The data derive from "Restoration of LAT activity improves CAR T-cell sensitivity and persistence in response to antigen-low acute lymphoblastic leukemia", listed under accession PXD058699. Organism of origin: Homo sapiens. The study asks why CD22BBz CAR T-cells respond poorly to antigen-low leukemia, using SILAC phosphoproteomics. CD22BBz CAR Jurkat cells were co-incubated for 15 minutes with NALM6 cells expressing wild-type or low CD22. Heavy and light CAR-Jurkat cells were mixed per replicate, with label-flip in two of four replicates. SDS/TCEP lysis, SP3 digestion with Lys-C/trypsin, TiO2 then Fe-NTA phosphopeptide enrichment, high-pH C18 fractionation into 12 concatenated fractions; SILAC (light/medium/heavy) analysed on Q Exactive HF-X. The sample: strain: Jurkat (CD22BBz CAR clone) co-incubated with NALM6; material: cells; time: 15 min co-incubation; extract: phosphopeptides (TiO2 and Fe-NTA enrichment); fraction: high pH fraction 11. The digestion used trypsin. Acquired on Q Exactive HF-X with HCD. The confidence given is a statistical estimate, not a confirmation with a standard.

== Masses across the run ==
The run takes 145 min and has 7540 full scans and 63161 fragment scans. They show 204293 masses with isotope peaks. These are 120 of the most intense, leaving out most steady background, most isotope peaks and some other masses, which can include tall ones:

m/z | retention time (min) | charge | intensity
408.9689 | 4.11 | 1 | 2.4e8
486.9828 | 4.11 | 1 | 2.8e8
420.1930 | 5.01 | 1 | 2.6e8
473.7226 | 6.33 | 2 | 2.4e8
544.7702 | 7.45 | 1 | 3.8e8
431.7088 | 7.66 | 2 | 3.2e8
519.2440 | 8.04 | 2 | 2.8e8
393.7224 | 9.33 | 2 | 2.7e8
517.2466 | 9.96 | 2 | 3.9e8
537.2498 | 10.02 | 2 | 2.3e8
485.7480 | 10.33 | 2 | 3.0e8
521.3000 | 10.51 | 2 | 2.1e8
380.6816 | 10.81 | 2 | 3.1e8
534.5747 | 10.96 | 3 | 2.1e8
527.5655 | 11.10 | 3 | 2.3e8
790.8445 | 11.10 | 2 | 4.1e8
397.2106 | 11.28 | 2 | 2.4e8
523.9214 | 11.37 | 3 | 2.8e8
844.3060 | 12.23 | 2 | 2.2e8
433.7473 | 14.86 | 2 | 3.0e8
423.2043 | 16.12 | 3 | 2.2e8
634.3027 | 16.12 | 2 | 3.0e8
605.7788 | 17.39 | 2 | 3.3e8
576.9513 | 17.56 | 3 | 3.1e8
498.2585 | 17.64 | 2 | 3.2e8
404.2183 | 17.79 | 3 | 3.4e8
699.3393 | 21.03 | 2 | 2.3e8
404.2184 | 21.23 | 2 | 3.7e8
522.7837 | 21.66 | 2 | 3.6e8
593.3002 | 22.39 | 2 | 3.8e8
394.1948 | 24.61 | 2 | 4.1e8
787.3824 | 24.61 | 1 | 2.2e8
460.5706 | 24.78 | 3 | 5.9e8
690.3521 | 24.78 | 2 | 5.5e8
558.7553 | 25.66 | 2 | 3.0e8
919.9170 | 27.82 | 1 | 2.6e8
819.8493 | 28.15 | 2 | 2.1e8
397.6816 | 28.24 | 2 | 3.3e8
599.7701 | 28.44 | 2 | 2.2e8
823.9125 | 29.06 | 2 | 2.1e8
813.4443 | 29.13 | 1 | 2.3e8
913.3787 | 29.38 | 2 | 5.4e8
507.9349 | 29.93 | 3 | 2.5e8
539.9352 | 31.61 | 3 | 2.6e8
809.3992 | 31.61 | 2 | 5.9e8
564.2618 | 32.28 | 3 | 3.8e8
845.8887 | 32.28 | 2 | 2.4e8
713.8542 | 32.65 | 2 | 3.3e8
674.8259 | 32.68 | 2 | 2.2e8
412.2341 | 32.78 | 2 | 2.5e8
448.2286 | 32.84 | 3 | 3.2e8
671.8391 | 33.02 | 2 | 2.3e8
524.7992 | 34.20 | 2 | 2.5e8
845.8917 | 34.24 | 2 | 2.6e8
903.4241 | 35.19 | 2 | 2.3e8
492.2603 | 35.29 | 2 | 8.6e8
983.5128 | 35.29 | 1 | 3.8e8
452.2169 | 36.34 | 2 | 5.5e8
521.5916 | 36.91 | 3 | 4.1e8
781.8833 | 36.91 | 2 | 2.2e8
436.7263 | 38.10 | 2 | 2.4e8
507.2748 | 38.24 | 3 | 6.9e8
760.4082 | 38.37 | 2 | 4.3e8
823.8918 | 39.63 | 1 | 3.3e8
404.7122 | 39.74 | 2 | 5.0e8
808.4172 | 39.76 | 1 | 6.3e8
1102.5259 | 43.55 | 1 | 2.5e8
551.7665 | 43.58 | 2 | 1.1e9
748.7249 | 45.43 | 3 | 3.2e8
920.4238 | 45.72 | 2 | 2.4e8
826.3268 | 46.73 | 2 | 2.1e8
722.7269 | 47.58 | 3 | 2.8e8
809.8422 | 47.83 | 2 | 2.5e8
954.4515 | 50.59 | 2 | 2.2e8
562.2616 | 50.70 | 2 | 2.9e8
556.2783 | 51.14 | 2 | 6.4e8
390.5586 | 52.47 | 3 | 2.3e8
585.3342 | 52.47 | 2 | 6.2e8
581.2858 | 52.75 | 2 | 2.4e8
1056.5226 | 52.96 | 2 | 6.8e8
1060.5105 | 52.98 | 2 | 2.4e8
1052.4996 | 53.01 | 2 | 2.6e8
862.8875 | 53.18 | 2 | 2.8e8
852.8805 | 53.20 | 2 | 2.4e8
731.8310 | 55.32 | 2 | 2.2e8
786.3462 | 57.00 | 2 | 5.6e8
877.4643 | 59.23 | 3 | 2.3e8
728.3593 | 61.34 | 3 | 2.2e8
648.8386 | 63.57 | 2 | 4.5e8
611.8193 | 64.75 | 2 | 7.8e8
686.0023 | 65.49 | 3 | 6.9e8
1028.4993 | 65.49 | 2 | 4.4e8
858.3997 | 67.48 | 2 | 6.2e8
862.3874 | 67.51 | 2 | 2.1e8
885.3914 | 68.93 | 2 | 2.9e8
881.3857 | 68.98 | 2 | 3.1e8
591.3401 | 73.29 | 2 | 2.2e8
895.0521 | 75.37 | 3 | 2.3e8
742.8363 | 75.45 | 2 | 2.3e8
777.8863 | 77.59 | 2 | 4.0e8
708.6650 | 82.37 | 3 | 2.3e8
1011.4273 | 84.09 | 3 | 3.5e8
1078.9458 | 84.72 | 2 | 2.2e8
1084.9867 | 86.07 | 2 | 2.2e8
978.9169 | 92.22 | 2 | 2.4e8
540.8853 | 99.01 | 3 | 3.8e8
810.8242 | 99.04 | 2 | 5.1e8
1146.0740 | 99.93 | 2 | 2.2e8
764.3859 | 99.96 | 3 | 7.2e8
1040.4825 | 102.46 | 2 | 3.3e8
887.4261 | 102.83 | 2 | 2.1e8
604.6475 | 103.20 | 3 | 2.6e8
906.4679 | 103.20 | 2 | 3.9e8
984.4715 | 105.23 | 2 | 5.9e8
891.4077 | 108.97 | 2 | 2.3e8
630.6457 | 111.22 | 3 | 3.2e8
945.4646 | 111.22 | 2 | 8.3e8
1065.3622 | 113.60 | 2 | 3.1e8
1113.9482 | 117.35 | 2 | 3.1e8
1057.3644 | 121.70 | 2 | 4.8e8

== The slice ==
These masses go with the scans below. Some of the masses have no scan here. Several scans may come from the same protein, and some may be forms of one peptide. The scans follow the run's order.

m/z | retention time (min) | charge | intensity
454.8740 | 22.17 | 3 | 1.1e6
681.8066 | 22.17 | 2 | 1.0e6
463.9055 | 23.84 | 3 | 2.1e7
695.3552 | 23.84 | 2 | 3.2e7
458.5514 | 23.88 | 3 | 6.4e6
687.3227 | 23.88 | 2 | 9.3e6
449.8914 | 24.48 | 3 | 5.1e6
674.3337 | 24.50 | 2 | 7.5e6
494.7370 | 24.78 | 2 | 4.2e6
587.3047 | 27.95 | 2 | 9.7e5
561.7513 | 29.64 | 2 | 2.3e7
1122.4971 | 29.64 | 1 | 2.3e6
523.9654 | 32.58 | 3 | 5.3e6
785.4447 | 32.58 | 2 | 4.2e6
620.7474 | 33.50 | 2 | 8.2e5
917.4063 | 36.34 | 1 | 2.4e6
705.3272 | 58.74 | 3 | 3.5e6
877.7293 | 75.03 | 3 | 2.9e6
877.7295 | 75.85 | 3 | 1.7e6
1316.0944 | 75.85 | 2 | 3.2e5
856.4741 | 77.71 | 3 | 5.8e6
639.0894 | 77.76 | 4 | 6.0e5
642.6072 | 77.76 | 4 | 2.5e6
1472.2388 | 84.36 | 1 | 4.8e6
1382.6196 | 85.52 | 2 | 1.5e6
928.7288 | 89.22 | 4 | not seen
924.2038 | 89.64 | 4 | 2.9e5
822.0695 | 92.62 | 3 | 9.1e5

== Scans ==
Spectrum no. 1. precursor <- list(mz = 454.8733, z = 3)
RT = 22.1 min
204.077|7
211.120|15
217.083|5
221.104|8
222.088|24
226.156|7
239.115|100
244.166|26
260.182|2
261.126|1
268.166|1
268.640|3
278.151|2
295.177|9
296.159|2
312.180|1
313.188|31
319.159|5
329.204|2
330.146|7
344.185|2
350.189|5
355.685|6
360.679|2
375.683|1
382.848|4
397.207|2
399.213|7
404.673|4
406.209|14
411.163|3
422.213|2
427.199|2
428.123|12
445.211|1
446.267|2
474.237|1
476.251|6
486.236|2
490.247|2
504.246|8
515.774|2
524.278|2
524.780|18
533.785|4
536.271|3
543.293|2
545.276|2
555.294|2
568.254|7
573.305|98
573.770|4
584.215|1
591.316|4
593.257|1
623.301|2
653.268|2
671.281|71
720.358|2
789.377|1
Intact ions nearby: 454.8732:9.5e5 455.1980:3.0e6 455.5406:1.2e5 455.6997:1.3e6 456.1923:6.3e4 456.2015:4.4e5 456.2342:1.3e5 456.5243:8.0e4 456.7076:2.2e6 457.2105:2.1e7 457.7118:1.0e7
Fragment matches:
- y2 +MR(+6), 312.180
- y3 +S, 399.213
- y4 +H, 536.271
- y4^2, 268.640
- y5 +S, 623.301
- y6 +P, 720.358
- y6^2, 360.679
- y9^2 +PR(+6)S(ph), 573.770
- y9^3, 382.848
- b2 +SE, 217.083
- y7-H3PO4, 789.377
- y9-H3PO4^2, 524.780
- b5-H3PO4, 545.276
- precursor-H3PO4^3, 422.213
Top candidate: SEPR(+6)S(ph)PSHSMR(+6)
P(correct): 0.90

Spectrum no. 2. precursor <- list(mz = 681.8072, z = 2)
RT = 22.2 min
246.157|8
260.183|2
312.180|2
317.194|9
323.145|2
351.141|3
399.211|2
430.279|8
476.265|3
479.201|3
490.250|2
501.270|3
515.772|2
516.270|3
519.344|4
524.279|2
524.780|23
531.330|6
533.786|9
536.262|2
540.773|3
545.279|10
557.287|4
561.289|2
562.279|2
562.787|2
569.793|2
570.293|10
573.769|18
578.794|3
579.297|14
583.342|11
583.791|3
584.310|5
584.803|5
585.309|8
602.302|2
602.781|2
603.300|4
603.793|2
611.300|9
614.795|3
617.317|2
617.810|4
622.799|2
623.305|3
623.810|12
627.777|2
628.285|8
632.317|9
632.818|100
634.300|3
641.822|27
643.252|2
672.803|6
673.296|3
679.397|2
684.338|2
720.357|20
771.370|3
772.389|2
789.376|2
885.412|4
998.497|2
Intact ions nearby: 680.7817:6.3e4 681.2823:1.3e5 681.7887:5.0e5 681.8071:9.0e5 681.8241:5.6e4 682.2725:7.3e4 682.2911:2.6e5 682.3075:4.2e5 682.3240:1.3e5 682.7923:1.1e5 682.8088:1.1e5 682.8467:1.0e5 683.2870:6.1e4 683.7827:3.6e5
The same neutral mass as scan 1, in a different charge state and at about the same time. Shared peaks include scan 1's y2, y3, y5, y6 and y9^2.
Fragment matches:
- y2 +MR(+6), 312.180
- y3 +S, 399.211
- y5 +SH, 623.305
- y6 +P, 720.357
- y9^2 +PR(+6)S(ph), 573.769
- b5, 643.252
- y7-H3PO4, 789.376
- y9-H3PO4^2, 524.780
- b5-H3PO4, 545.279
- precursor-H3PO4^2, 632.818
- precursor-H2O^2, 672.803
- precursor-NH3^2, 673.296
- internal PR(+6), 260.183
Top candidate: SEPR(+6)S(ph)PSHSMR(+6)
P(correct): 0.99

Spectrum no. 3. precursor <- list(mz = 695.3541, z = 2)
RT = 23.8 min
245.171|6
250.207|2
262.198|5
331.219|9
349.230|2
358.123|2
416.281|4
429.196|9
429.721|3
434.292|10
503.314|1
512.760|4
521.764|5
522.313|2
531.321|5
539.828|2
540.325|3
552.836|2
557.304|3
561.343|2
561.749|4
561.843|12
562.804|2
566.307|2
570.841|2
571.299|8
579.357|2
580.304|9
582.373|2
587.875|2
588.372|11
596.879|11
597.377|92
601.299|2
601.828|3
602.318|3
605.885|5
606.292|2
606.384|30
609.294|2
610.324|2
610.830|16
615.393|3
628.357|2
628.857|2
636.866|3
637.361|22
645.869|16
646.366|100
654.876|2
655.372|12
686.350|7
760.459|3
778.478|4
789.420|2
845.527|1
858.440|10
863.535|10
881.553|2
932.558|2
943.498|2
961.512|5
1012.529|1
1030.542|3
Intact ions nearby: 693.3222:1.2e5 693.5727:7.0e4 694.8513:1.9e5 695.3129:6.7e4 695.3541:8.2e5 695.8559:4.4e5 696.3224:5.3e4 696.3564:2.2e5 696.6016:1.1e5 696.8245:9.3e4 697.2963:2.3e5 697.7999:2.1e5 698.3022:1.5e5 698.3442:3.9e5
Fragment matches:
- y2 +VK(+4), 250.207
- y4 +PS, 434.292
- y8, 961.512
- b2 +VR(+6), 262.198
- b3 +S(ph), 429.196
- b6 +PTR(+6), 789.420
- y4-H2O, 416.281
- y5-H3PO4, 503.314
- y8-H3PO4, 863.535
- y8-H2O, 943.498
- y9-H3PO4, 1030.542
- b2-NH3, 245.171
- b3-H3PO4, 331.219
- b5-H2O, 609.294
- b7-H3PO4, 858.440
- b7-H3PO4^2, 429.721
- b9-H3PO4^2, 521.764
- b9-H2O^2, 561.749
- b10-H3PO4^2, 571.299
- precursor-H3PO4^2, 646.366
- precursor-H2O^2, 686.350
Top candidate: VR(+6)S(ph)PTR(+6)S(ph)PSVK(+4)
P(correct): 0.98

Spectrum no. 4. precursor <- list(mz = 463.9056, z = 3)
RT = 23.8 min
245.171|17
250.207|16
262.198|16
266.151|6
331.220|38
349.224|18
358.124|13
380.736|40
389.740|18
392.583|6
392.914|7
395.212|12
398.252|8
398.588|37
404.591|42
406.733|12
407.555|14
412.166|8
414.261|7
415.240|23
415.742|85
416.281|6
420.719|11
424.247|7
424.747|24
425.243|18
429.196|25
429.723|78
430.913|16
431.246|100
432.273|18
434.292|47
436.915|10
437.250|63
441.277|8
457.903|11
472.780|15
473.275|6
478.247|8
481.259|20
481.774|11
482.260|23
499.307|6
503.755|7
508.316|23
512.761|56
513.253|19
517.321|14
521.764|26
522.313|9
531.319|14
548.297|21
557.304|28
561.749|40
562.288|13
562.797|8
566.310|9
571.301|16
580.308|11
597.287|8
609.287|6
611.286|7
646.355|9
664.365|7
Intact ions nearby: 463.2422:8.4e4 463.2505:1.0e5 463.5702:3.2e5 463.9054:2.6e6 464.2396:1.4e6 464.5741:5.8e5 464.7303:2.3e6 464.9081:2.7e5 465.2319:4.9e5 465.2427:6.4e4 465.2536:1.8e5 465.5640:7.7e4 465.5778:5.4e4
The same neutral mass as scan 3, at another charge and at about the same time. The peaks in common include scan 3's b2, b3, y2 and y4.
Fragment matches:
- y2 +VK(+4), 250.207
- y4 +PS, 434.292
- y8^2, 481.259
- b2 +VR(+6), 262.198
- b3 +S(ph), 429.196
- b6^2 +PTR(+6), 395.212
- y4-H2O, 416.281
- y8-H3PO4^2, 432.273
- b2-NH3, 245.171
- b3-H3PO4, 331.220
- b3-NH3, 412.166
- b5-H2O, 609.287
- b7-H3PO4^2, 429.723
- b8-H3PO4^2, 478.247
- b9-H3PO4^2, 521.764
- b9-H2O^2, 561.749
- b10-H3PO4^2, 571.301
- b10-H2O^2, 611.286
- precursor-H3PO4^3, 431.246
- precursor-H2O^3, 457.903
Top candidate: VR(+6)S(ph)PTR(+6)S(ph)PSVK(+4)
P(correct): 0.95

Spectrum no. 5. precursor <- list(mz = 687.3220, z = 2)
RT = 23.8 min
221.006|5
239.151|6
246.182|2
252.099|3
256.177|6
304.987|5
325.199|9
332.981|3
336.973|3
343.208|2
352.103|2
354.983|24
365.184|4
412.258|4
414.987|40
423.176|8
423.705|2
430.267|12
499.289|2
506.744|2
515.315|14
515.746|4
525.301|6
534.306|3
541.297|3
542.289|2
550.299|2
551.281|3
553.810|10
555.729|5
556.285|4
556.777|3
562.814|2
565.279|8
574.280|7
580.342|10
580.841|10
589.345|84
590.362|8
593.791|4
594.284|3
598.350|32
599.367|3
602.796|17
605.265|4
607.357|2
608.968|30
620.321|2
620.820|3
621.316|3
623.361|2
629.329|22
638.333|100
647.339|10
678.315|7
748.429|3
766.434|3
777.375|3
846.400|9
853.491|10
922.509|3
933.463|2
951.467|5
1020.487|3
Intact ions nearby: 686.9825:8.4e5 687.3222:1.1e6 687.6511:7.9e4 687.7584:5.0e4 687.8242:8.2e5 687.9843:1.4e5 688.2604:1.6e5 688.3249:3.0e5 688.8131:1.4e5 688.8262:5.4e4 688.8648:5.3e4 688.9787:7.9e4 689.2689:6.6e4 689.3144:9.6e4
Fragment matches:
- y2 +VK, 246.182
- y4 +PS, 430.267
- y8, 951.467
- b2 +VR, 256.177
- b3 +S(ph), 423.176
- b6 +PTR, 777.375
- y4-H2O, 412.258
- y5-H3PO4, 499.289
- y8-H3PO4, 853.491
- y8-H2O, 933.463
- y9-H3PO4, 1020.487
- b2-NH3, 239.151
- b3-H3PO4, 325.199
- b7-H3PO4, 846.400
- b7-H3PO4^2, 423.705
- b9-H3PO4^2, 515.746
- b9-H2O^2, 555.729
- b10-H3PO4^2, 565.279
- b10-H2O^2, 605.265
- precursor-H3PO4^2, 638.333
- precursor-H2O^2, 678.315
Top candidate: VRS(ph)PTRS(ph)PSVK
P(correct): 0.98

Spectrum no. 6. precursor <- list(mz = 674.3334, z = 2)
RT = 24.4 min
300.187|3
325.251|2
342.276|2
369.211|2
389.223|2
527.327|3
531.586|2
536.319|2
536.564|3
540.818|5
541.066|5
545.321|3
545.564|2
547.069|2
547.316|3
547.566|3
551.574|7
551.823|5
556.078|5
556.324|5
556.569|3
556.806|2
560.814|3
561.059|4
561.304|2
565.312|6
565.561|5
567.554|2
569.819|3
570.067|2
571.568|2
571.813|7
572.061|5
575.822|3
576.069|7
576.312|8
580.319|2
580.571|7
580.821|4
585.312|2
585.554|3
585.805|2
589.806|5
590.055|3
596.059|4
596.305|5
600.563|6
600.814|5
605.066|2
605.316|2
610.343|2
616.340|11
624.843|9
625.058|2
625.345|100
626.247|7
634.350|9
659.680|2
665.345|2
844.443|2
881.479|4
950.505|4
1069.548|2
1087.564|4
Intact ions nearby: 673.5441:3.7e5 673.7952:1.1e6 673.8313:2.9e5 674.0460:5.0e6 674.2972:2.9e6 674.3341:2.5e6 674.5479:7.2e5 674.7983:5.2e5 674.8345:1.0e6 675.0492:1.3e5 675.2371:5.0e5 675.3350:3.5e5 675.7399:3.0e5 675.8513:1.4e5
Fragment matches:
- y8, 881.479
- b2 +R(+6)H, 300.187
- y3-NH3, 389.223
- y9-H3PO4, 950.505
- y10-H3PO4, 1087.564
- b3-H3PO4, 369.211
- b8-H3PO4, 844.443
- b10-H3PO4, 1069.548
- precursor-H3PO4^2, 625.345
Top candidate: R(+6)HS(ph)TSSLSPQR(+6)
P(correct): 0.70
Other contenders: R(+6)HSTSSLS(ph)PQR(+6), 0.10
The doubt is over which residue is modified.

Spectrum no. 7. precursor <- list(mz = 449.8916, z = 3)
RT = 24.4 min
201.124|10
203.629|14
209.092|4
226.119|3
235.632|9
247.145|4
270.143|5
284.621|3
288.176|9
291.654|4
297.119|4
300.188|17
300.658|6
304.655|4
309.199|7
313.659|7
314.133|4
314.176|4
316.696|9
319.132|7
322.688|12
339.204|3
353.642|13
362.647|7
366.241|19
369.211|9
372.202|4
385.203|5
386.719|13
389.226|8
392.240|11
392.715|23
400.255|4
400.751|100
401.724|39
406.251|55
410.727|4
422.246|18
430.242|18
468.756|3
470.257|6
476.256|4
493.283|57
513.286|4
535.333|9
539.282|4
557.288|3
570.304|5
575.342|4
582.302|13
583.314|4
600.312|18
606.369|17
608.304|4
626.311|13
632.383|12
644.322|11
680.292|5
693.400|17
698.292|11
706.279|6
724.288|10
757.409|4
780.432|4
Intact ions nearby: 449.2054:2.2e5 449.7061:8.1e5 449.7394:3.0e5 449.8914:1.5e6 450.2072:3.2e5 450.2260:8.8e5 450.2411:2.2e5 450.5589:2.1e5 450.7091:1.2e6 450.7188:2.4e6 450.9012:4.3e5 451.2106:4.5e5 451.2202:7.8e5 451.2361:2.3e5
Fragment matches:
- y2 +QR(+6), 309.199
- y3 +P, 406.251
- y3^2, 203.629
- y4 +S, 493.283
- y4^2, 247.145
- y5 +L, 606.369
- y6 +S, 693.400
- y7 +S, 780.432
- b2 +R(+6)H, 300.188
- b4^2 +S(ph)T, 284.621
- y3-NH3, 389.226
- y4-NH3, 476.256
- b3-H3PO4, 369.211
- b4-H3PO4, 470.257
- b4-H3PO4^2, 235.632
- b5-H3PO4, 557.288
- b5-H2O^2, 319.132
- b6-H3PO4, 644.322
- b6-H2O, 724.288
- b6-H2O^2, 362.647
- b7-H3PO4, 757.409
Top candidate: R(+6)HS(ph)TSSLSPQR(+6)
P(correct): 0.85
Other contenders: R(+6)HST(ph)SSLSPQR(+6), 0.10
The doubt is over which residue is modified.

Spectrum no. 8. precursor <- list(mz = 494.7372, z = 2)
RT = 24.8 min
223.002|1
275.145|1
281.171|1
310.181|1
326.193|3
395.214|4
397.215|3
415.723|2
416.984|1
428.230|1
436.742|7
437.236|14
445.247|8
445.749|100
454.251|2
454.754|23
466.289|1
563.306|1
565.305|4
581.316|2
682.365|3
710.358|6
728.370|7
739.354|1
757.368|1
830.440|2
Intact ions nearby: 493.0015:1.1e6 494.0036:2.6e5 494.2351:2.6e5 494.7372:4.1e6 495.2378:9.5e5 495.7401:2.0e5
Fragment matches:
- y2 +ER(+6), 310.181
- y3 +S, 397.215
- b2 +R(+6)Y, 326.193
- y5-H3PO4, 565.305
- y6-H3PO4, 728.370
- b3-H3PO4, 395.214
- b5-H3PO4, 581.316
- b6-H3PO4, 710.358
- precursor-H3PO4^2, 445.749
Top candidate: R(+6)YS(ph)VSER(+6)
P(correct): 0.95

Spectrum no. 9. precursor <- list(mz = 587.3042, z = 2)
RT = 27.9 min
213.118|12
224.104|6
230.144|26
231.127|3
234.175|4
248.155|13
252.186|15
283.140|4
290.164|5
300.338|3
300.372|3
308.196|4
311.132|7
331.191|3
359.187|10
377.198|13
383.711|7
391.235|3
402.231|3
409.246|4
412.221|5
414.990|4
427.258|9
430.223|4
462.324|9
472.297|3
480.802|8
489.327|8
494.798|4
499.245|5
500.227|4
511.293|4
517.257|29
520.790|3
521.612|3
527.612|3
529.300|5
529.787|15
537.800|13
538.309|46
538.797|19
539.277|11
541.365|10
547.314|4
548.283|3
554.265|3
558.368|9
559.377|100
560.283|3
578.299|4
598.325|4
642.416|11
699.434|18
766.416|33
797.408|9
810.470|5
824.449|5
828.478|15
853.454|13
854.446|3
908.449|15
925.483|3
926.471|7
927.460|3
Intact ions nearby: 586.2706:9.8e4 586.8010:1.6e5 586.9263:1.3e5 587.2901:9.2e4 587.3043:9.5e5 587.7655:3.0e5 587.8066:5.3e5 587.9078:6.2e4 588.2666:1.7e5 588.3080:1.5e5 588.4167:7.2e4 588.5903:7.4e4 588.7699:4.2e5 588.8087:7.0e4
Fragment matches:
- y2 +TK(+4), 252.186
- y4 +PL, 462.324
- y5 +P, 559.377
- y7 +GT(ph), 797.408
- y9^2 +K(+4)E, 529.787
- b2 +DK(+4), 248.155
- b3 +E, 377.198
- y2-H2O, 234.175
- y5-H2O, 541.365
- y6-H3PO4, 642.416
- y7-H3PO4, 699.434
- y8-H3PO4, 828.478
- y8-H2O, 908.449
- y9-H3PO4^2, 480.802
- y9-H2O^2, 520.790
- b2-H2O, 230.144
- b2-NH3, 231.127
- b3-H2O, 359.187
- b5-H3PO4, 517.257
- b8-H3PO4, 824.449
- precursor-H2O^2, 578.299
- internal PPL, 308.196
- internal PPLT, 409.246
Top candidate: DK(+4)EGT(ph)PPLTK(+4)
P(correct): 0.99

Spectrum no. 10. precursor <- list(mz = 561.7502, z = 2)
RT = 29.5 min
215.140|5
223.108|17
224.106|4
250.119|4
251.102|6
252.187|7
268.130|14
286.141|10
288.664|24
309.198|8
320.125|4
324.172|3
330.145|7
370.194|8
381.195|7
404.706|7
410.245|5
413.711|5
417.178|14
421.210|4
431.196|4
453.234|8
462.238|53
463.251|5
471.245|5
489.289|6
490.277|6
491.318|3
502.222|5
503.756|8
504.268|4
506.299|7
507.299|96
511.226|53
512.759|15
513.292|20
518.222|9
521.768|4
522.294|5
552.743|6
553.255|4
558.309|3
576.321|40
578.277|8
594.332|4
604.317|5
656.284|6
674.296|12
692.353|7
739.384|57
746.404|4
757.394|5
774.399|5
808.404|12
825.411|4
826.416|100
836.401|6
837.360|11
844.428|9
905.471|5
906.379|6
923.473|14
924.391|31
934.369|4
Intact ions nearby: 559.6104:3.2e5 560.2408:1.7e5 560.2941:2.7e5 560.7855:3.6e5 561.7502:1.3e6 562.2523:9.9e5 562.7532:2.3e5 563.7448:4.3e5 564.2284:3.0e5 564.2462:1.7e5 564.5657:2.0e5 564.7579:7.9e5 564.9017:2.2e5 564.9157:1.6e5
Fragment matches:
- y2 +QR(+6), 309.198
- y3 +T, 410.245
- y4 +P, 507.299
- y5 +S(ph), 674.296
- y6 +Y, 837.360
- y7 +S, 924.391
- y8^2 +P, 511.226
- b3 +TPS, 286.141
- y4-H2O, 489.289
- y4-NH3, 490.277
- y5-H3PO4, 576.321
- y5-H2O, 656.284
- y5-H3PO4^2, 288.664
- y6-H3PO4, 739.384
- y6-H3PO4^2, 370.194
- y7-H3PO4, 826.416
- y7-H2O, 906.379
- y7-H3PO4^2, 413.711
- y8-H3PO4, 923.473
- y8-H3PO4^2, 462.238
- y8-H2O^2, 502.222
- b3-H2O, 268.130
- b4-H2O, 431.196
- b5-H3PO4, 518.222
- precursor-H3PO4^2, 512.759
- precursor-H2O^2, 552.743
- internal SY-CO, 223.108
- internal SY, 251.102
Top candidate: TPSYS(ph)PTQR(+6)
P(correct): 0.99

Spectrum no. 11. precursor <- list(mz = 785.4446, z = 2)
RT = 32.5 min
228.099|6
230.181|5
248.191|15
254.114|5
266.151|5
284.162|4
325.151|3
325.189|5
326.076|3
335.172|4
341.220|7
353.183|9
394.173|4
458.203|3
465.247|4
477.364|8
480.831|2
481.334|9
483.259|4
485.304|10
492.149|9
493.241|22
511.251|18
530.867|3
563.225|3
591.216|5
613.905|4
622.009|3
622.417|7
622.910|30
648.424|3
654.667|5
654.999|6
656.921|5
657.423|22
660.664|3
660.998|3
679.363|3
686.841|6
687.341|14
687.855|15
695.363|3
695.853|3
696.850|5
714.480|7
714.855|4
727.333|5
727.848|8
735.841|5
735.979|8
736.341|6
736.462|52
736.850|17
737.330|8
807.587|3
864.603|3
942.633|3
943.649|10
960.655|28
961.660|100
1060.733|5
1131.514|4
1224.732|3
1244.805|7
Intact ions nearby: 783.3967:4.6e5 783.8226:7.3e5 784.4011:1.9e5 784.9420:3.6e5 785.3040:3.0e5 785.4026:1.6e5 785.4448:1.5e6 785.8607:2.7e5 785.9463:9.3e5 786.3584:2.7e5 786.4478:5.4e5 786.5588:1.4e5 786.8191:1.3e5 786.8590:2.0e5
Fragment matches:
- y2 +PK(+4), 248.191
- y4 +PK(+4), 477.364
- y7 +PTK(+4), 807.587
- y8 +G, 864.603
- y9 +P, 961.660
- y9^2, 481.334
- y10 +V, 1060.733
- y10^2, 530.867
- y12 +PS, 1244.805
- y12^2, 622.910
- b3 +SAS(ph), 326.076
- y2-H2O, 230.181
- y9-H2O, 943.649
- y12-H2O^2, 613.905
- y13-H3PO4^2, 657.423
- b3-H3PO4, 228.099
- b4-H3PO4, 325.151
- b5-H2O, 492.149
- b6-H3PO4, 511.251
- b6-H2O, 591.216
- b13-H3PO4, 1224.732
- precursor-H3PO4^2, 736.462
- internal PSV-H2O, 266.151
- internal PSV, 284.162
- internal PGPT, 353.183
- internal PGPTK(+4), 485.304
Top candidate: SAS(ph)PSVPGPTK(+4)PK(+4)PK(+4)
P(correct): 0.98

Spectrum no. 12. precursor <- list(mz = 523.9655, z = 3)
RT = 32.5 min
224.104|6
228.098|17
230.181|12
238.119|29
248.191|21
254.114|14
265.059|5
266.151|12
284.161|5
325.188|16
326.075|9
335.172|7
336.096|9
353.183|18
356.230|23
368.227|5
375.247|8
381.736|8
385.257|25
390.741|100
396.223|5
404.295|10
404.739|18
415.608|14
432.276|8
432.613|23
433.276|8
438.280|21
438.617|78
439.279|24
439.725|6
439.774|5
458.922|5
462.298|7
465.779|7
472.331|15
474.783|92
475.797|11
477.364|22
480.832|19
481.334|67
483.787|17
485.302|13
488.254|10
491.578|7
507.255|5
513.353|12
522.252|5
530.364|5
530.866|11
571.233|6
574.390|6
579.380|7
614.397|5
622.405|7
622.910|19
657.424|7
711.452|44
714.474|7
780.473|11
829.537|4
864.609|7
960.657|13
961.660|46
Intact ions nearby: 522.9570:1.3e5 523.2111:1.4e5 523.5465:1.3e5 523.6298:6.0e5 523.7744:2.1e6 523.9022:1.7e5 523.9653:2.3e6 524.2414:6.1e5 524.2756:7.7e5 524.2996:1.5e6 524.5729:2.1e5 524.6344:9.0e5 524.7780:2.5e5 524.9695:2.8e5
The same neutral mass as scan 11, in a different charge state and at about the same time. Shared peaks include that scan's b3, y2, y4, y8, y9, y9^2, y10^2 and y12^2.
Fragment matches:
- y2 +PK(+4), 248.191
- y4 +PK(+4), 477.364
- y7^2 +PTK(+4), 404.295
- y8 +G, 864.609
- y9 +P, 961.660
- y9^2, 481.334
- y10^2 +V, 530.866
- y12^2 +PS, 622.910
- y12^3, 415.608
- b3 +SAS(ph), 326.075
- y2-H2O, 230.181
- y9-H2O^2, 472.331
- y12-NH3^2, 614.397
- y13-H3PO4^2, 657.424
- b3-H3PO4, 228.098
- internal PSV-H2O, 266.151
- internal PSV, 284.161
- internal AS(ph)P, 336.096
- internal PGPT, 353.183
- internal PGPTK(+4), 485.302
Top candidate: SAS(ph)PSVPGPTK(+4)PK(+4)PK(+4)
P(correct): 0.85
Other contenders: S(ph)ASPSVPGPTK(+4)PK(+4)PK(+4), 0.10
The doubt is over which residue is modified.

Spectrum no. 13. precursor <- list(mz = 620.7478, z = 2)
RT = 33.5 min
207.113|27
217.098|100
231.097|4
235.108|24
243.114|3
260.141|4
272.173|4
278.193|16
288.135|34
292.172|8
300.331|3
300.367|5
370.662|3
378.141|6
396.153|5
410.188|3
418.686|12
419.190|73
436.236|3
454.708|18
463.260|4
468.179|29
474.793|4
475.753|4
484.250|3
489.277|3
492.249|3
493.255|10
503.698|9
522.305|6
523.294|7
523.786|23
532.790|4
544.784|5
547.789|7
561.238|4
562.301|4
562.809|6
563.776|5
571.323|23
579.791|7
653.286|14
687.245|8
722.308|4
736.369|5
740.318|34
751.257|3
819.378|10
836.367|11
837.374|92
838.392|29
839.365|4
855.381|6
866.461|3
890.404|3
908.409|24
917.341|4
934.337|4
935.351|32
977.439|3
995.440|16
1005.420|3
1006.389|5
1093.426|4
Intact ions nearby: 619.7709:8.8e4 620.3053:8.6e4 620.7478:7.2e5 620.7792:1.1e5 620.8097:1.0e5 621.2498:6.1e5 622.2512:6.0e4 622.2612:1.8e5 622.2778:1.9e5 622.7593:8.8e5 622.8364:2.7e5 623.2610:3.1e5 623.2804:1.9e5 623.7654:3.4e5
Fragment matches:
- y8, 935.351
- y8^2, 468.179
- y9 +A, 1006.389
- y9^2, 503.698
- y10 +S, 1093.426
- b2 +FS, 235.108
- y4-H3PO4, 436.236
- y5-H3PO4, 493.255
- y6-H3PO4, 653.286
- y7-H3PO4, 740.318
- y7-H3PO4^2, 370.662
- y8-H3PO4, 837.374
- y8-H2O, 917.341
- y8-H3PO4^2, 419.190
- y9-H3PO4, 908.409
- y9-H3PO4^2, 454.708
- y10-H3PO4, 995.440
- b2-H2O, 217.098
- b3-H2O, 288.135
- a2, 207.113
Top candidate: FSAPSC(cam)GS(ph)SEK(+4)
P(correct): 0.55
Other contenders: FSAPSC(cam)GSS(ph)EK(+4), 0.40
The doubt is over which residue is modified.

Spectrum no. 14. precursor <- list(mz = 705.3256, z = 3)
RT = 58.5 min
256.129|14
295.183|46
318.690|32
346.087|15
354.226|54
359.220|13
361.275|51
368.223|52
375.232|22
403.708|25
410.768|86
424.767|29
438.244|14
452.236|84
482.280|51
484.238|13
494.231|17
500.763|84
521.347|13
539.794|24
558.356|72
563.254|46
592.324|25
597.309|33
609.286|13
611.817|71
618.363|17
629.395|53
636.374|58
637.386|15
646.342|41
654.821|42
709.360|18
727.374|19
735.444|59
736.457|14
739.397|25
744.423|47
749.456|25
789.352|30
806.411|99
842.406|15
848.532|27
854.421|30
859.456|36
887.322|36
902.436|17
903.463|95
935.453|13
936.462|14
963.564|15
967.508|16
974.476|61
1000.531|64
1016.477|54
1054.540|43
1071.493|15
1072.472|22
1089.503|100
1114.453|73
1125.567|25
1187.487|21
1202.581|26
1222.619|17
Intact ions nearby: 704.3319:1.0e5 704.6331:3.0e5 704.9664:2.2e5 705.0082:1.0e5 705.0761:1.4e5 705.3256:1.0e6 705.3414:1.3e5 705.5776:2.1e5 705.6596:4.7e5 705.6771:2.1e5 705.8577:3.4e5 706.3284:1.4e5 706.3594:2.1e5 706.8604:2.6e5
Fragment matches:
- y2 +NR(+6), 295.183
- y6, 709.360
- y7 +P, 806.411
- y7^2, 403.708
- y8 +P, 903.463
- y8^2, 452.236
- y9^2 +P, 500.763
- y13^2, 727.374
- b4, 494.231
- b7 +S(ph)PE, 887.322
- b9 +LN, 1114.453
- b5-H3PO4, 563.254
- b7-H3PO4, 789.352
- b8-H3PO4, 902.436
- b9-H3PO4, 1016.477
- internal PPGIED, 609.286
Top candidate: SR(+6)EDS(ph)PELNPPPGIEDNR(+6)
P(correct): 0.98

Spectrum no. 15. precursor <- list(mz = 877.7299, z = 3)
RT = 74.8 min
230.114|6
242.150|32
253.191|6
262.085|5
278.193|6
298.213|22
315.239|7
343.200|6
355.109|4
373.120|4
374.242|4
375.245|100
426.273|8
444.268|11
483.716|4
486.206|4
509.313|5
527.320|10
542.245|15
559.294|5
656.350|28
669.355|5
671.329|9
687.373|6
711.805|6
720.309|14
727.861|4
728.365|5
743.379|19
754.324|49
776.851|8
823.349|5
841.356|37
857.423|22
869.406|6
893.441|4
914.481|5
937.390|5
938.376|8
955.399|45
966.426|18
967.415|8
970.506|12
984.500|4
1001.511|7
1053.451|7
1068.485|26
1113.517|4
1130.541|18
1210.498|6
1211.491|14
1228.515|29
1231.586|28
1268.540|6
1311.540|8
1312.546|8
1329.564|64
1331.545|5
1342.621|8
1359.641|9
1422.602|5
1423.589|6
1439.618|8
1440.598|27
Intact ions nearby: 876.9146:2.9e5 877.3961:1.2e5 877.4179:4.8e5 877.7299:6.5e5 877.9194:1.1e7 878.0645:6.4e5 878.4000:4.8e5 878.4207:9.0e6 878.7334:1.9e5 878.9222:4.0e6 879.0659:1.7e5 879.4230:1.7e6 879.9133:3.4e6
Fragment matches:
- y8, 966.426
- y8^2, 483.716
- y9 +S, 1053.451
- y11 +SQ, 1268.540
- y16^2, 893.441
Top candidate: S(ph)DTPEVHPPLPISQSPENESNDR(+6)
P(correct): 0.20
Other contenders: SDT(ph)PEVHPPLPISQSPENESNDR(+6), 0.20
The doubt is over which residue is modified.

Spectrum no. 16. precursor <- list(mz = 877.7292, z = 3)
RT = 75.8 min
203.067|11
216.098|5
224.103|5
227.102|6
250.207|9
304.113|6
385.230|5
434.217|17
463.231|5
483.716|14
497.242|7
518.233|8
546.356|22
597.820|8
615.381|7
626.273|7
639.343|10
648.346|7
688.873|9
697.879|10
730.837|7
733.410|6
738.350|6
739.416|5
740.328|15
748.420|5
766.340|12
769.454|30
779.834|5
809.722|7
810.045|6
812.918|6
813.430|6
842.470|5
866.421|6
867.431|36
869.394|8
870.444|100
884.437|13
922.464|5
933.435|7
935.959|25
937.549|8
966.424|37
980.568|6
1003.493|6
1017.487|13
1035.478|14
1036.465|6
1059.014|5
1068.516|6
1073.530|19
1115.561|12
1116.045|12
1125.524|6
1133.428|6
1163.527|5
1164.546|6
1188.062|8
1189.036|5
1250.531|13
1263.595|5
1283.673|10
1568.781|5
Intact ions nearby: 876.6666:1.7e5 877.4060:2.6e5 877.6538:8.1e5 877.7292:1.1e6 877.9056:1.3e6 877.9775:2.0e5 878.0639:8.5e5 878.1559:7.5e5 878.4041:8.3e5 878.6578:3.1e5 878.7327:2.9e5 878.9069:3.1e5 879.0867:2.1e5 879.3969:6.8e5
Fragment matches:
- y4, 497.242
- y6 +NE, 740.328
- y8 +PE, 966.424
- y8^2, 483.716
- y9 +S(ph), 1133.428
- y13^2, 779.834
- y16^2 +PPL, 933.435
- y20^2, 1164.546
- b2 +SD, 203.067
- b3 +T, 304.113
- b7, 766.340
- b10 +PPL, 1073.530
- b12 +PI, 1283.673
- y9-H3PO4^2, 518.233
- y11-H3PO4, 1250.531
- y13-H3PO4^2, 730.837
- y16-H3PO4^2, 884.437
- y20-H3PO4^2, 1115.561
- internal PEVH, 463.231
Top candidate: SDTPEVHPPLPISQS(ph)PENESNDR(+6)
P(correct): 0.90

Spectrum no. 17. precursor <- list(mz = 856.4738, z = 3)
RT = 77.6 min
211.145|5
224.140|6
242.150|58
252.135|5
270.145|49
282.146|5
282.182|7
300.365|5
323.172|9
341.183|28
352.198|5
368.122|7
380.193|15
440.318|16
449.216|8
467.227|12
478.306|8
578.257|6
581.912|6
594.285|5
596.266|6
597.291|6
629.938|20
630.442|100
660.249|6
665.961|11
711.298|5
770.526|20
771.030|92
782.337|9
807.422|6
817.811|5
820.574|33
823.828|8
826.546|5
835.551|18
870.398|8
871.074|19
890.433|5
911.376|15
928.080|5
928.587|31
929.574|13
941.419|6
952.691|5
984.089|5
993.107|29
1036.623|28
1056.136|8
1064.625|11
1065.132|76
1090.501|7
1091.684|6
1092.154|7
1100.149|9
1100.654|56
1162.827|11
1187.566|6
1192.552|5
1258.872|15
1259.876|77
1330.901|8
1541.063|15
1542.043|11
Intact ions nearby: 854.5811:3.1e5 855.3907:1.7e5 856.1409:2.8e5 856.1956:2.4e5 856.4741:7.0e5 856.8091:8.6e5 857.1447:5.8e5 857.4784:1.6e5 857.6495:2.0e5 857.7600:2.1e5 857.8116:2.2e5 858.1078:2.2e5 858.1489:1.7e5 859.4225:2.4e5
Fragment matches:
- y2 +TR(+6), 282.182
- y4 +PV, 478.306
- y7 +PIK(+4), 820.574
- y8 +K(+4), 952.691
- y10 +PI, 1162.827
- y10^2, 581.912
- y11 +P, 1259.876
- y11^2, 630.442
- y12 +A, 1330.901
- y12^2, 665.961
- y14 +PL, 1541.063
- y14^2, 771.030
- y15^2 +E, 835.551
- y16^2 +A, 871.074
- y17^2 +D, 928.587
- y18^2 +E, 993.107
- y19^2 +S, 1036.623
- y20^2 +G, 1065.132
- y21^2 +A, 1100.654
- b3 +S(ph)SI, 368.122
- y15-H2O^2, 826.546
- y18-H2O^2, 984.089
- y20-H2O^2, 1056.136
- y21-NH3^2, 1092.154
- b3-H3PO4, 270.145
- b4-H3PO4, 341.183
- precursor-H3PO4^3, 823.828
- internal PL, 211.145
- internal IAG, 242.150
- internal PPIK(+4), 440.318
Top candidate: S(ph)SIAGSEDAEPLAPPIK(+4)PIK(+4)PVTR(+6)
P(correct): 0.50
Other contenders: SS(ph)IAGSEDAEPLAPPIK(+4)PIK(+4)PVTR(+6), 0.50
The doubt is over which residue is modified.

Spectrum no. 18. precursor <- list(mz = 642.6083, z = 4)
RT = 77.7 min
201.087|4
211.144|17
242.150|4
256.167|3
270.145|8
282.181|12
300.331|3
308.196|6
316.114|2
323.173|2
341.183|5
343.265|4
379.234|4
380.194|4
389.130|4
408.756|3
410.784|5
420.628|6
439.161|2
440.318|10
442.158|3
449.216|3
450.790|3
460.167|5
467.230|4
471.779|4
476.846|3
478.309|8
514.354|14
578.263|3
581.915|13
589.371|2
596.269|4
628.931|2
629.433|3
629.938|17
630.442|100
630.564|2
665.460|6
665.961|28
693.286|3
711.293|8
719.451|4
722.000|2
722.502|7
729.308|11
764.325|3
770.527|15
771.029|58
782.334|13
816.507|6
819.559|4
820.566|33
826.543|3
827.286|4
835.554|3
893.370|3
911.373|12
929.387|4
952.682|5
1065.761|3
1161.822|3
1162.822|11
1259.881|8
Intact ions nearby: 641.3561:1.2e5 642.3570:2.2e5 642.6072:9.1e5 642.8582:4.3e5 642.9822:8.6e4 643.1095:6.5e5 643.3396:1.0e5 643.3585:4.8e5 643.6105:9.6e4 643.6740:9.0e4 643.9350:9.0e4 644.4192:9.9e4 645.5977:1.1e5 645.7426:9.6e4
Fragment matches:
- y4, 478.309
- y7 +PIK(+4), 820.566
- y7^2, 410.784
- y8 +K(+4), 952.682
- y8^2, 476.846
- y9 +I, 1065.761
- y10 +P, 1162.822
- y10^2, 581.915
- y11 +P, 1259.881
- y11^2, 630.442
- y11^3, 420.628
- y12^2 +A, 665.961
- y13^2 +L, 722.502
- y14^2 +P, 771.029
- y14^3, 514.354
- y15^2 +E, 835.554
- b4, 439.161
- b8, 827.286
- y15-H2O^2, 826.543
- b3-H3PO4, 270.145
- b4-H3PO4, 341.183
- b8-H3PO4, 729.308
- b10-H3PO4, 929.387
- internal AE, 201.087
- internal PL, 211.144
- internal IAG, 242.150
- internal PLA, 282.181
- internal PPI, 308.196
- internal EDA, 316.114
- internal PIK(+4), 343.265
- internal PLAP, 379.234
- internal GSED, 389.130
- internal PPIK(+4), 440.318
- internal PLAPPI, 589.371
Top candidate: SS(ph)IAGSEDAEPLAPPIK(+4)PIK(+4)PVTR(+6)
P(correct): 0.50
Other contenders: S(ph)SIAGSEDAEPLAPPIK(+4)PIK(+4)PVTR(+6), 0.45
The doubt is over which residue is modified.

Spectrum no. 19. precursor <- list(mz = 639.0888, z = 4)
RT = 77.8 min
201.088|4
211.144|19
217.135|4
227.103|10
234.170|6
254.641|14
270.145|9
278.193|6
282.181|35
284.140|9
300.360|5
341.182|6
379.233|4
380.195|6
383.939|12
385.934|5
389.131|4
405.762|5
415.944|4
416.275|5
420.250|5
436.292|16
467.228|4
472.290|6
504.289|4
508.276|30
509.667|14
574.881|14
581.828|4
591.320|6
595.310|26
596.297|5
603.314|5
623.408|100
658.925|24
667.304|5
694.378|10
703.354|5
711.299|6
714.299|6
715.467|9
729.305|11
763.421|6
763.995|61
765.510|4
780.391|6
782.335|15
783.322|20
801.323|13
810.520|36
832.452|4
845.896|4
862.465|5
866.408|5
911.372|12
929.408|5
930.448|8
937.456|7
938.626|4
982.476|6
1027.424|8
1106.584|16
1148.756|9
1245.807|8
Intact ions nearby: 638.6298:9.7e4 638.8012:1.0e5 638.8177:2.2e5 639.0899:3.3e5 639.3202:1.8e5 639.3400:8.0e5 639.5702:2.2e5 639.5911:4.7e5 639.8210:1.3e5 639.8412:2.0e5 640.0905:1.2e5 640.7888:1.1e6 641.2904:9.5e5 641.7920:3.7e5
Fragment matches:
- y4, 472.290
- y7 +PIK, 810.520
- y7^2, 405.762
- y8 +K, 938.626
- y10 +PI, 1148.756
- y10^2, 574.881
- y11 +P, 1245.807
- y11^2, 623.408
- y11^3, 415.944
- y12^2 +A, 658.925
- y13^2 +L, 715.467
- y14^2 +P, 763.995
- y14^3, 509.667
- b3-H3PO4, 270.145
- b4-H3PO4, 341.182
- b8-H3PO4, 729.305
- internal AE, 201.088
- internal PL, 211.144
- internal EP, 227.103
- internal PLA, 282.181
- internal PLAP, 379.233
- internal GSED, 389.131
- internal PPIK, 436.292
- y11^3 isotope, 416.275
Top candidate: SS(ph)IAGSEDAEPLAPPIKPIKPVTR
P(correct): 0.40
Other contenders: S(ph)SIAGSEDAEPLAPPIKPIKPVTR, 0.35; SSIAGS(ph)EDAEPLAPPIKPIKPVTR, 0.15
The doubt is over which residue is modified.

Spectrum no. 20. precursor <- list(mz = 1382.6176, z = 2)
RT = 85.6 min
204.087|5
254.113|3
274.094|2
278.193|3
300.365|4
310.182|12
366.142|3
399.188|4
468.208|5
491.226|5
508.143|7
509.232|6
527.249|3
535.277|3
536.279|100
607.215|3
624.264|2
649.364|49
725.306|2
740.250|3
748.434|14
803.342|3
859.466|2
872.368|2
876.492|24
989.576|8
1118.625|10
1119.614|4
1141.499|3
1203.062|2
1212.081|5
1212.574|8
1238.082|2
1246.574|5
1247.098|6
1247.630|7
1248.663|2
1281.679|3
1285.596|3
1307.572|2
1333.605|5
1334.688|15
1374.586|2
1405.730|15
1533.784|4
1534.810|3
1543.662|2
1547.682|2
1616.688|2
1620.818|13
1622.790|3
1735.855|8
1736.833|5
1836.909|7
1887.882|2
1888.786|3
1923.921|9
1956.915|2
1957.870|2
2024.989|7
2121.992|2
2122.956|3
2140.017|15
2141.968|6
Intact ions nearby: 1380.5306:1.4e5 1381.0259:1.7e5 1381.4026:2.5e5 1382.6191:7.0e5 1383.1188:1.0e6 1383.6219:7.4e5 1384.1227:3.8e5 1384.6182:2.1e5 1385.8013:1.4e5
Fragment matches:
- y2 +ER(+6), 310.182
- y4 +PE, 536.279
- y5 +L, 649.364
- y6 +V, 748.434
- y7 +Q, 876.492
- y8 +I, 989.576
- y9 +E, 1118.625
- y11 +SE, 1334.688
- y12 +A, 1405.730
- y13 +Q, 1533.784
- y14 +S, 1620.818
- y15 +D, 1735.855
- y16 +T, 1836.909
- y17 +S, 1923.921
- y18 +T, 2024.989
- y19 +D, 2140.017
- y22^2 +PSV, 1212.081
- b7, 740.250
- y7-NH3, 859.466
- y19-H2O, 2121.992
- y19-NH3, 2122.956
- y22-H2O^2, 1203.062
- y23-H3PO4^2, 1246.574
- b5-H2O, 508.143
- b6-H3PO4, 527.249
- b6-H2O, 607.215
- precursor-H3PO4^2, 1333.605
- internal PSVD, 399.188
- y22^2 isotope, 1212.574
Top candidate: SSS(ph)PSVDTSTDSQASEEIQVLPEER(+6)
P(correct): 0.85
Other contenders: SS(ph)SPSVDTSTDSQASEEIQVLPEER(+6), 0.10
The doubt is over which residue is modified.

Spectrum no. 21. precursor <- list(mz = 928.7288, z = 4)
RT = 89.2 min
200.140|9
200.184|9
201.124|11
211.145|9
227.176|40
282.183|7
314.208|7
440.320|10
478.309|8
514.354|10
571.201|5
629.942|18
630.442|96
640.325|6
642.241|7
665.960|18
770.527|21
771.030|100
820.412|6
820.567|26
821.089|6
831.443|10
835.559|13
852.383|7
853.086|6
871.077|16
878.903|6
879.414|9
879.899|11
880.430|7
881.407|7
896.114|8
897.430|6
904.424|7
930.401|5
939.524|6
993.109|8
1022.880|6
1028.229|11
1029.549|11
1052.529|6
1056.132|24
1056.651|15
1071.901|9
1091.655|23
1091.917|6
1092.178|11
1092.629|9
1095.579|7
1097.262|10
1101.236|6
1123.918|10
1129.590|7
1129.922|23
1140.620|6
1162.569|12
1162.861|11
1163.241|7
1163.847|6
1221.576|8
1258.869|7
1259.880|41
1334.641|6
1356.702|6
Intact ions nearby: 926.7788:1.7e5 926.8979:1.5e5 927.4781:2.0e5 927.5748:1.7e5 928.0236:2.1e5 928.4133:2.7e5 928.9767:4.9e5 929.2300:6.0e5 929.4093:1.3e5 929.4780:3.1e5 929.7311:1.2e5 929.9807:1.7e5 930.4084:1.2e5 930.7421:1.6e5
Fragment matches:
- y2 +TR(+6), 282.183
- y4 +PV, 478.309
- y7 +PIK(+4), 820.567
- y11, 1259.880
- y11^2, 630.442
- y12^2 +A, 665.960
- y14^2 +PL, 771.030
- y14^3, 514.354
- y15^2 +E, 835.559
- y16^2 +A, 871.077
- y18^2 +ED, 993.109
- y21^2 +AGS(ph), 1140.620
- y32^3, 1162.569
- b2 +IL, 227.176
- b3 +S, 314.208
- y20-H3PO4^2, 1056.132
- y21-H3PO4^2, 1091.655
- b12-H3PO4, 1221.576
- b13-H3PO4, 1334.641
- internal LS, 201.124
- internal PL, 211.145
- internal PPIK(+4), 440.320
Top candidate: ILSSMGNDDK(+4)S(ph)SIAGS(ph)EDAEPLAPPIK(+4)PIK(+4)PVTR(+6)
P(correct): 0.40
Other contenders: ILSSMGNDDK(+4)SS(ph)IAGS(ph)EDAEPLAPPIK(+4)PIK(+4)PVTR(+6), 0.30; ILSS(ph)MGNDDK(+4)SSIAGS(ph)EDAEPLAPPIK(+4)PIK(+4)PVTR(+6), 0.20
The doubt is over which residue is modified.

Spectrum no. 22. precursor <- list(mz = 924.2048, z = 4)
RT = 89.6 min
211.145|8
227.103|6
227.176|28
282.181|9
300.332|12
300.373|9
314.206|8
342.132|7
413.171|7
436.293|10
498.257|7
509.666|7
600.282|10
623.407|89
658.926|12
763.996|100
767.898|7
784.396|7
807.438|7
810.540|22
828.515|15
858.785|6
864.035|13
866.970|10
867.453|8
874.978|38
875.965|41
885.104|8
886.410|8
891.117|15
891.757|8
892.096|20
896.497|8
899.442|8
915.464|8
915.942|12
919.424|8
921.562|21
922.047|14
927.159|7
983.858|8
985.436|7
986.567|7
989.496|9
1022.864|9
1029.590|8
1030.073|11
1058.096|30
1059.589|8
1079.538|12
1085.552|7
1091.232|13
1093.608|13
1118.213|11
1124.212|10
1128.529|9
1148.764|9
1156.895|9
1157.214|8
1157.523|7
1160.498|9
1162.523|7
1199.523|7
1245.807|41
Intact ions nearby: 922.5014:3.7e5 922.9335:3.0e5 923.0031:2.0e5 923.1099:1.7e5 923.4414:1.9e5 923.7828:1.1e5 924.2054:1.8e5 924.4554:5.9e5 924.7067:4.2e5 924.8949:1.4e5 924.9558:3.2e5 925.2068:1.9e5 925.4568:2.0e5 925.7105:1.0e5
Fragment matches:
- y10, 1148.764
- y11 +P, 1245.807
- y11^2, 623.407
- y12^2 +A, 658.926
- y14^2 +PL, 763.996
- y14^3, 509.666
- y15^2 +E, 828.515
- y16^2 +A, 864.035
- y19^2 +SED, 1029.590
- y20^2 +G, 1058.096
- y21^2 +A, 1093.608
- b2 +IL, 227.176
- b3 +S, 314.206
- internal PL, 211.145
- internal EP, 227.103
- internal PLA, 282.181
- internal DAEP, 413.171
- internal PPIK, 436.293
Top candidate: ILSS(ph)MGNDDKS(ph)SIAGSEDAEPLAPPIKPIKPVTR
P(correct): 0.25
Other contenders: ILSSMGNDDKS(ph)S(ph)IAGSEDAEPLAPPIKPIKPVTR, 0.25; ILSS(ph)MGNDDKSS(ph)IAGSEDAEPLAPPIKPIKPVTR, 0.20; ILS(ph)SMGNDDKS(ph)SIAGSEDAEPLAPPIKPIKPVTR, 0.05
The doubt is over which residue is modified.

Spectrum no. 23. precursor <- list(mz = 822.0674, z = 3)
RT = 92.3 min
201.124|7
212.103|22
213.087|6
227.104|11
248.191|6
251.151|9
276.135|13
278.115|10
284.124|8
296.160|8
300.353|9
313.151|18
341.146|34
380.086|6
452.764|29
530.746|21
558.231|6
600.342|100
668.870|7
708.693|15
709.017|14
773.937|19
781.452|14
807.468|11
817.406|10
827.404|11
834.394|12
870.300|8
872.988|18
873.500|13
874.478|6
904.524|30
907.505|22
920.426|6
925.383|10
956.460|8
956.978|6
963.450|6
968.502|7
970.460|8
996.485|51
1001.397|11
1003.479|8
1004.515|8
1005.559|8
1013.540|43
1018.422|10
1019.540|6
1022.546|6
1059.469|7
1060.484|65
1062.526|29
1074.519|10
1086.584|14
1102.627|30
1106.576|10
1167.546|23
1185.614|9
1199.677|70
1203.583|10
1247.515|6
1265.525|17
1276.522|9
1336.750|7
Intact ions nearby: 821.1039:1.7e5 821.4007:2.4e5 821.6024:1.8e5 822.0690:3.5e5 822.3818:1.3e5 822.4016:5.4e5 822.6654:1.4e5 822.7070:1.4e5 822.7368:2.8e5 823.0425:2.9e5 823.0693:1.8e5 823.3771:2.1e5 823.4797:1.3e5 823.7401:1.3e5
Fragment matches:
- y7, 807.468
- y8 +P, 904.524
- y8^2, 452.764
- y9 +T, 1005.559
- y10 +P, 1102.627
- y11 +P, 1199.677
- y11^2, 600.342
- y12 +H, 1336.750
- y12^2, 668.870
- y14^2 +PL, 773.937
- y16^2 +PT, 872.988
- y19^2 +PDS(ph), 1062.526
- b3 +GPG, 212.103
- b4 +E, 341.146
- b12, 1265.525
- y17-H3PO4^2, 907.505
- y19-H3PO4^2, 1013.540
- y21-H3PO4^2, 1106.576
- b12-H3PO4, 1167.546
- b12-H2O, 1247.515
- a4, 313.151
- internal LS, 201.124
- internal PD, 213.087
- internal EP, 227.104
- internal LH, 251.151
- internal PGE, 284.124
- internal PTP, 296.160
- internal PDS(ph), 380.086
Top candidate: GPGEPDS(ph)PTPLHPPTPPILSTDR(+6)
P(correct): 0.95

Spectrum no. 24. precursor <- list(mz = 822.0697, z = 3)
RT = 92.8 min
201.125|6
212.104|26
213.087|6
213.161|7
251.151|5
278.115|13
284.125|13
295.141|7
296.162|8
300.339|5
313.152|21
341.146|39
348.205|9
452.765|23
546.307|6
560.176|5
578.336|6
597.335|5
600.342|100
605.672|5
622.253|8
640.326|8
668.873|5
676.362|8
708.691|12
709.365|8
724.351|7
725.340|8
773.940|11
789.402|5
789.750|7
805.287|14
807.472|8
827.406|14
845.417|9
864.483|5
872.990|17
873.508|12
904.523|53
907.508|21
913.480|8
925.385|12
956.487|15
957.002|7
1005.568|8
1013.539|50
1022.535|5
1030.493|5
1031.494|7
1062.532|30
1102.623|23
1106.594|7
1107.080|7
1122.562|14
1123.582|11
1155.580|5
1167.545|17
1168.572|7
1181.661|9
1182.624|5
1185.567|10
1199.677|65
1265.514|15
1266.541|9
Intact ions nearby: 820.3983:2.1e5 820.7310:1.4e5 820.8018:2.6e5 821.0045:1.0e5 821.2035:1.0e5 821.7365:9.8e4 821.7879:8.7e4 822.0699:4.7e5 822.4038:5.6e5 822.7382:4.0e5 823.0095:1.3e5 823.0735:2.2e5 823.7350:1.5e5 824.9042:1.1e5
The same precursor as scan 23 and at about the same time. The peaks in common include scan 23's y9, y10, y11, y11^2, y12^2, y14^2, y16^2 and y19^2.
Fragment matches:
- y2 +DR(+6), 296.162
- y5 +LST, 597.335
- y7 +PI, 807.472
- y8 +P, 904.523
- y8^2, 452.765
- y9 +T, 1005.568
- y10 +P, 1102.623
- y11 +P, 1199.677
- y11^2, 600.342
- y12^2 +H, 668.873
- y14^2 +PL, 773.940
- y16^2 +PT, 872.990
- y17^2 +S(ph), 956.487
- y19^2 +PD, 1062.532
- b3 +GPG, 212.104
- b4 +E, 341.146
- b12, 1265.514
- y11-H2O, 1181.661
- y16-NH3^2, 864.483
- y17-H3PO4^2, 907.508
- y19-H3PO4^2, 1013.539
- b7-H3PO4, 622.253
- b11-H3PO4, 1030.493
- b12-H3PO4, 1167.545
- a4, 313.152
- precursor-H3PO4^3, 789.402
- internal LS, 201.125
- internal PD, 213.087
- internal LH, 251.151
- internal PGE, 284.125
- internal PLH, 348.205
- internal PTPLH, 546.307
Top candidate: GPGEPDS(ph)PTPLHPPTPPILSTDR(+6)
P(correct): 0.95

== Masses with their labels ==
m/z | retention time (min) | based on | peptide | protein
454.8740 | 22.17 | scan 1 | SEPR(+6)S(ph)PSHSMR(+6) | KMT2A
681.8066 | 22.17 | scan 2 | SEPR(+6)S(ph)PSHSMR(+6) | KMT2A
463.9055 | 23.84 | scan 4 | VR(+6)S(ph)PTR(+6)S(ph)PSVK(+4) | KMT2A
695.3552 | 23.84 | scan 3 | VR(+6)S(ph)PTR(+6)S(ph)PSVK(+4) | KMT2A
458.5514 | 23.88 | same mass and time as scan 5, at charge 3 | VRS(ph)PTRS(ph)PSVK | KMT2A
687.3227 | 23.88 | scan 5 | VRS(ph)PTRS(ph)PSVK | KMT2A
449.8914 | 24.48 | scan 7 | R(+6)HS(ph)TSSLSPQR(+6) (site uncertain) | KMT2A
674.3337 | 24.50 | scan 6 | R(+6)HS(ph)TSSLSPQR(+6) (uncertain) | KMT2A, if the peptide is right
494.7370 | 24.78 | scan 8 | R(+6)YS(ph)VSER(+6) | KMT2A (or a close relative)
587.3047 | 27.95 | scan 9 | DK(+4)EGT(ph)PPLTK(+4) | KMT2A
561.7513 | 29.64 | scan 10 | TPSYS(ph)PTQR(+6) | KMT2A
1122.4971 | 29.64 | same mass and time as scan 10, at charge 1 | TPSYS(ph)PTQR(+6) | KMT2A
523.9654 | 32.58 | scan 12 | SAS(ph)PSVPGPTK(+4)PK(+4)PK(+4) (site uncertain) | KMT2A
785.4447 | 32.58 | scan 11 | SAS(ph)PSVPGPTK(+4)PK(+4)PK(+4) | KMT2A
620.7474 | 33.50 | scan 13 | FSAPSC(cam)GS(ph)SEK(+4) (site uncertain) | KMT2A
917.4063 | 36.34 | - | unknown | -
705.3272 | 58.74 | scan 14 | SR(+6)EDS(ph)PELNPPPGIEDNR(+6) | KMT2A
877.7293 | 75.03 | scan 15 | S(ph)DTPEVHPPLPISQSPENESNDR(+6) (only a guess) | KMT2A, if the peptide is right
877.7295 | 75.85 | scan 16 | SDTPEVHPPLPISQS(ph)PENESNDR(+6) | KMT2A
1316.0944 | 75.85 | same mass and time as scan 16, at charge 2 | SDTPEVHPPLPISQS(ph)PENESNDR(+6) | KMT2A
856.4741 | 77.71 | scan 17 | S(ph)SIAGSEDAEPLAPPIK(+4)PIK(+4)PVTR(+6) (site uncertain) | KMT2A
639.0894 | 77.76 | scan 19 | SS(ph)IAGSEDAEPLAPPIKPIKPVTR (site uncertain) | KMT2A
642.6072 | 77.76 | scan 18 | SS(ph)IAGSEDAEPLAPPIK(+4)PIK(+4)PVTR(+6) (site uncertain) | KMT2A
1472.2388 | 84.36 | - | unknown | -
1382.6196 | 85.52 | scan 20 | SSS(ph)PSVDTSTDSQASEEIQVLPEER(+6) (site uncertain) | KMT2A
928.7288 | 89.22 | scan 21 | ILSSMGNDDK(+4)S(ph)SIAGS(ph)EDAEPLAPPIK(+4)PIK(+4)PVTR(+6) (site uncertain) | KMT2A
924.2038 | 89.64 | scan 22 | ILSS(ph)MGNDDKS(ph)SIAGSEDAEPLAPPIKPIKPVTR (only a guess) | KMT2A, if the peptide is right
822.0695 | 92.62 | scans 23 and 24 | GPGEPDS(ph)PTPLHPPTPPILSTDR(+6) | KMT2A

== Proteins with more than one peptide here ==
- Scans 1, 2, 3, 4, 5, 7, 8, 9, 10, 11, 12, 13, 14, 16, 17, 18, 19, 20, 21, 23 and 24: 14 peptides of Histone-lysine N-methyltransferase 2A (KMT2A, Q03164). These scans cover residues 159-169, 333-342, 451-461, 479-526, 530-536, 746-756, 1104-1137, 1831-1871, 2147-2155, 2194-2204 and 3525-3539 of its 3969 residues. 1 of the peptides could also come from a close relative. Scans 6, 15 and 22 may belong here too.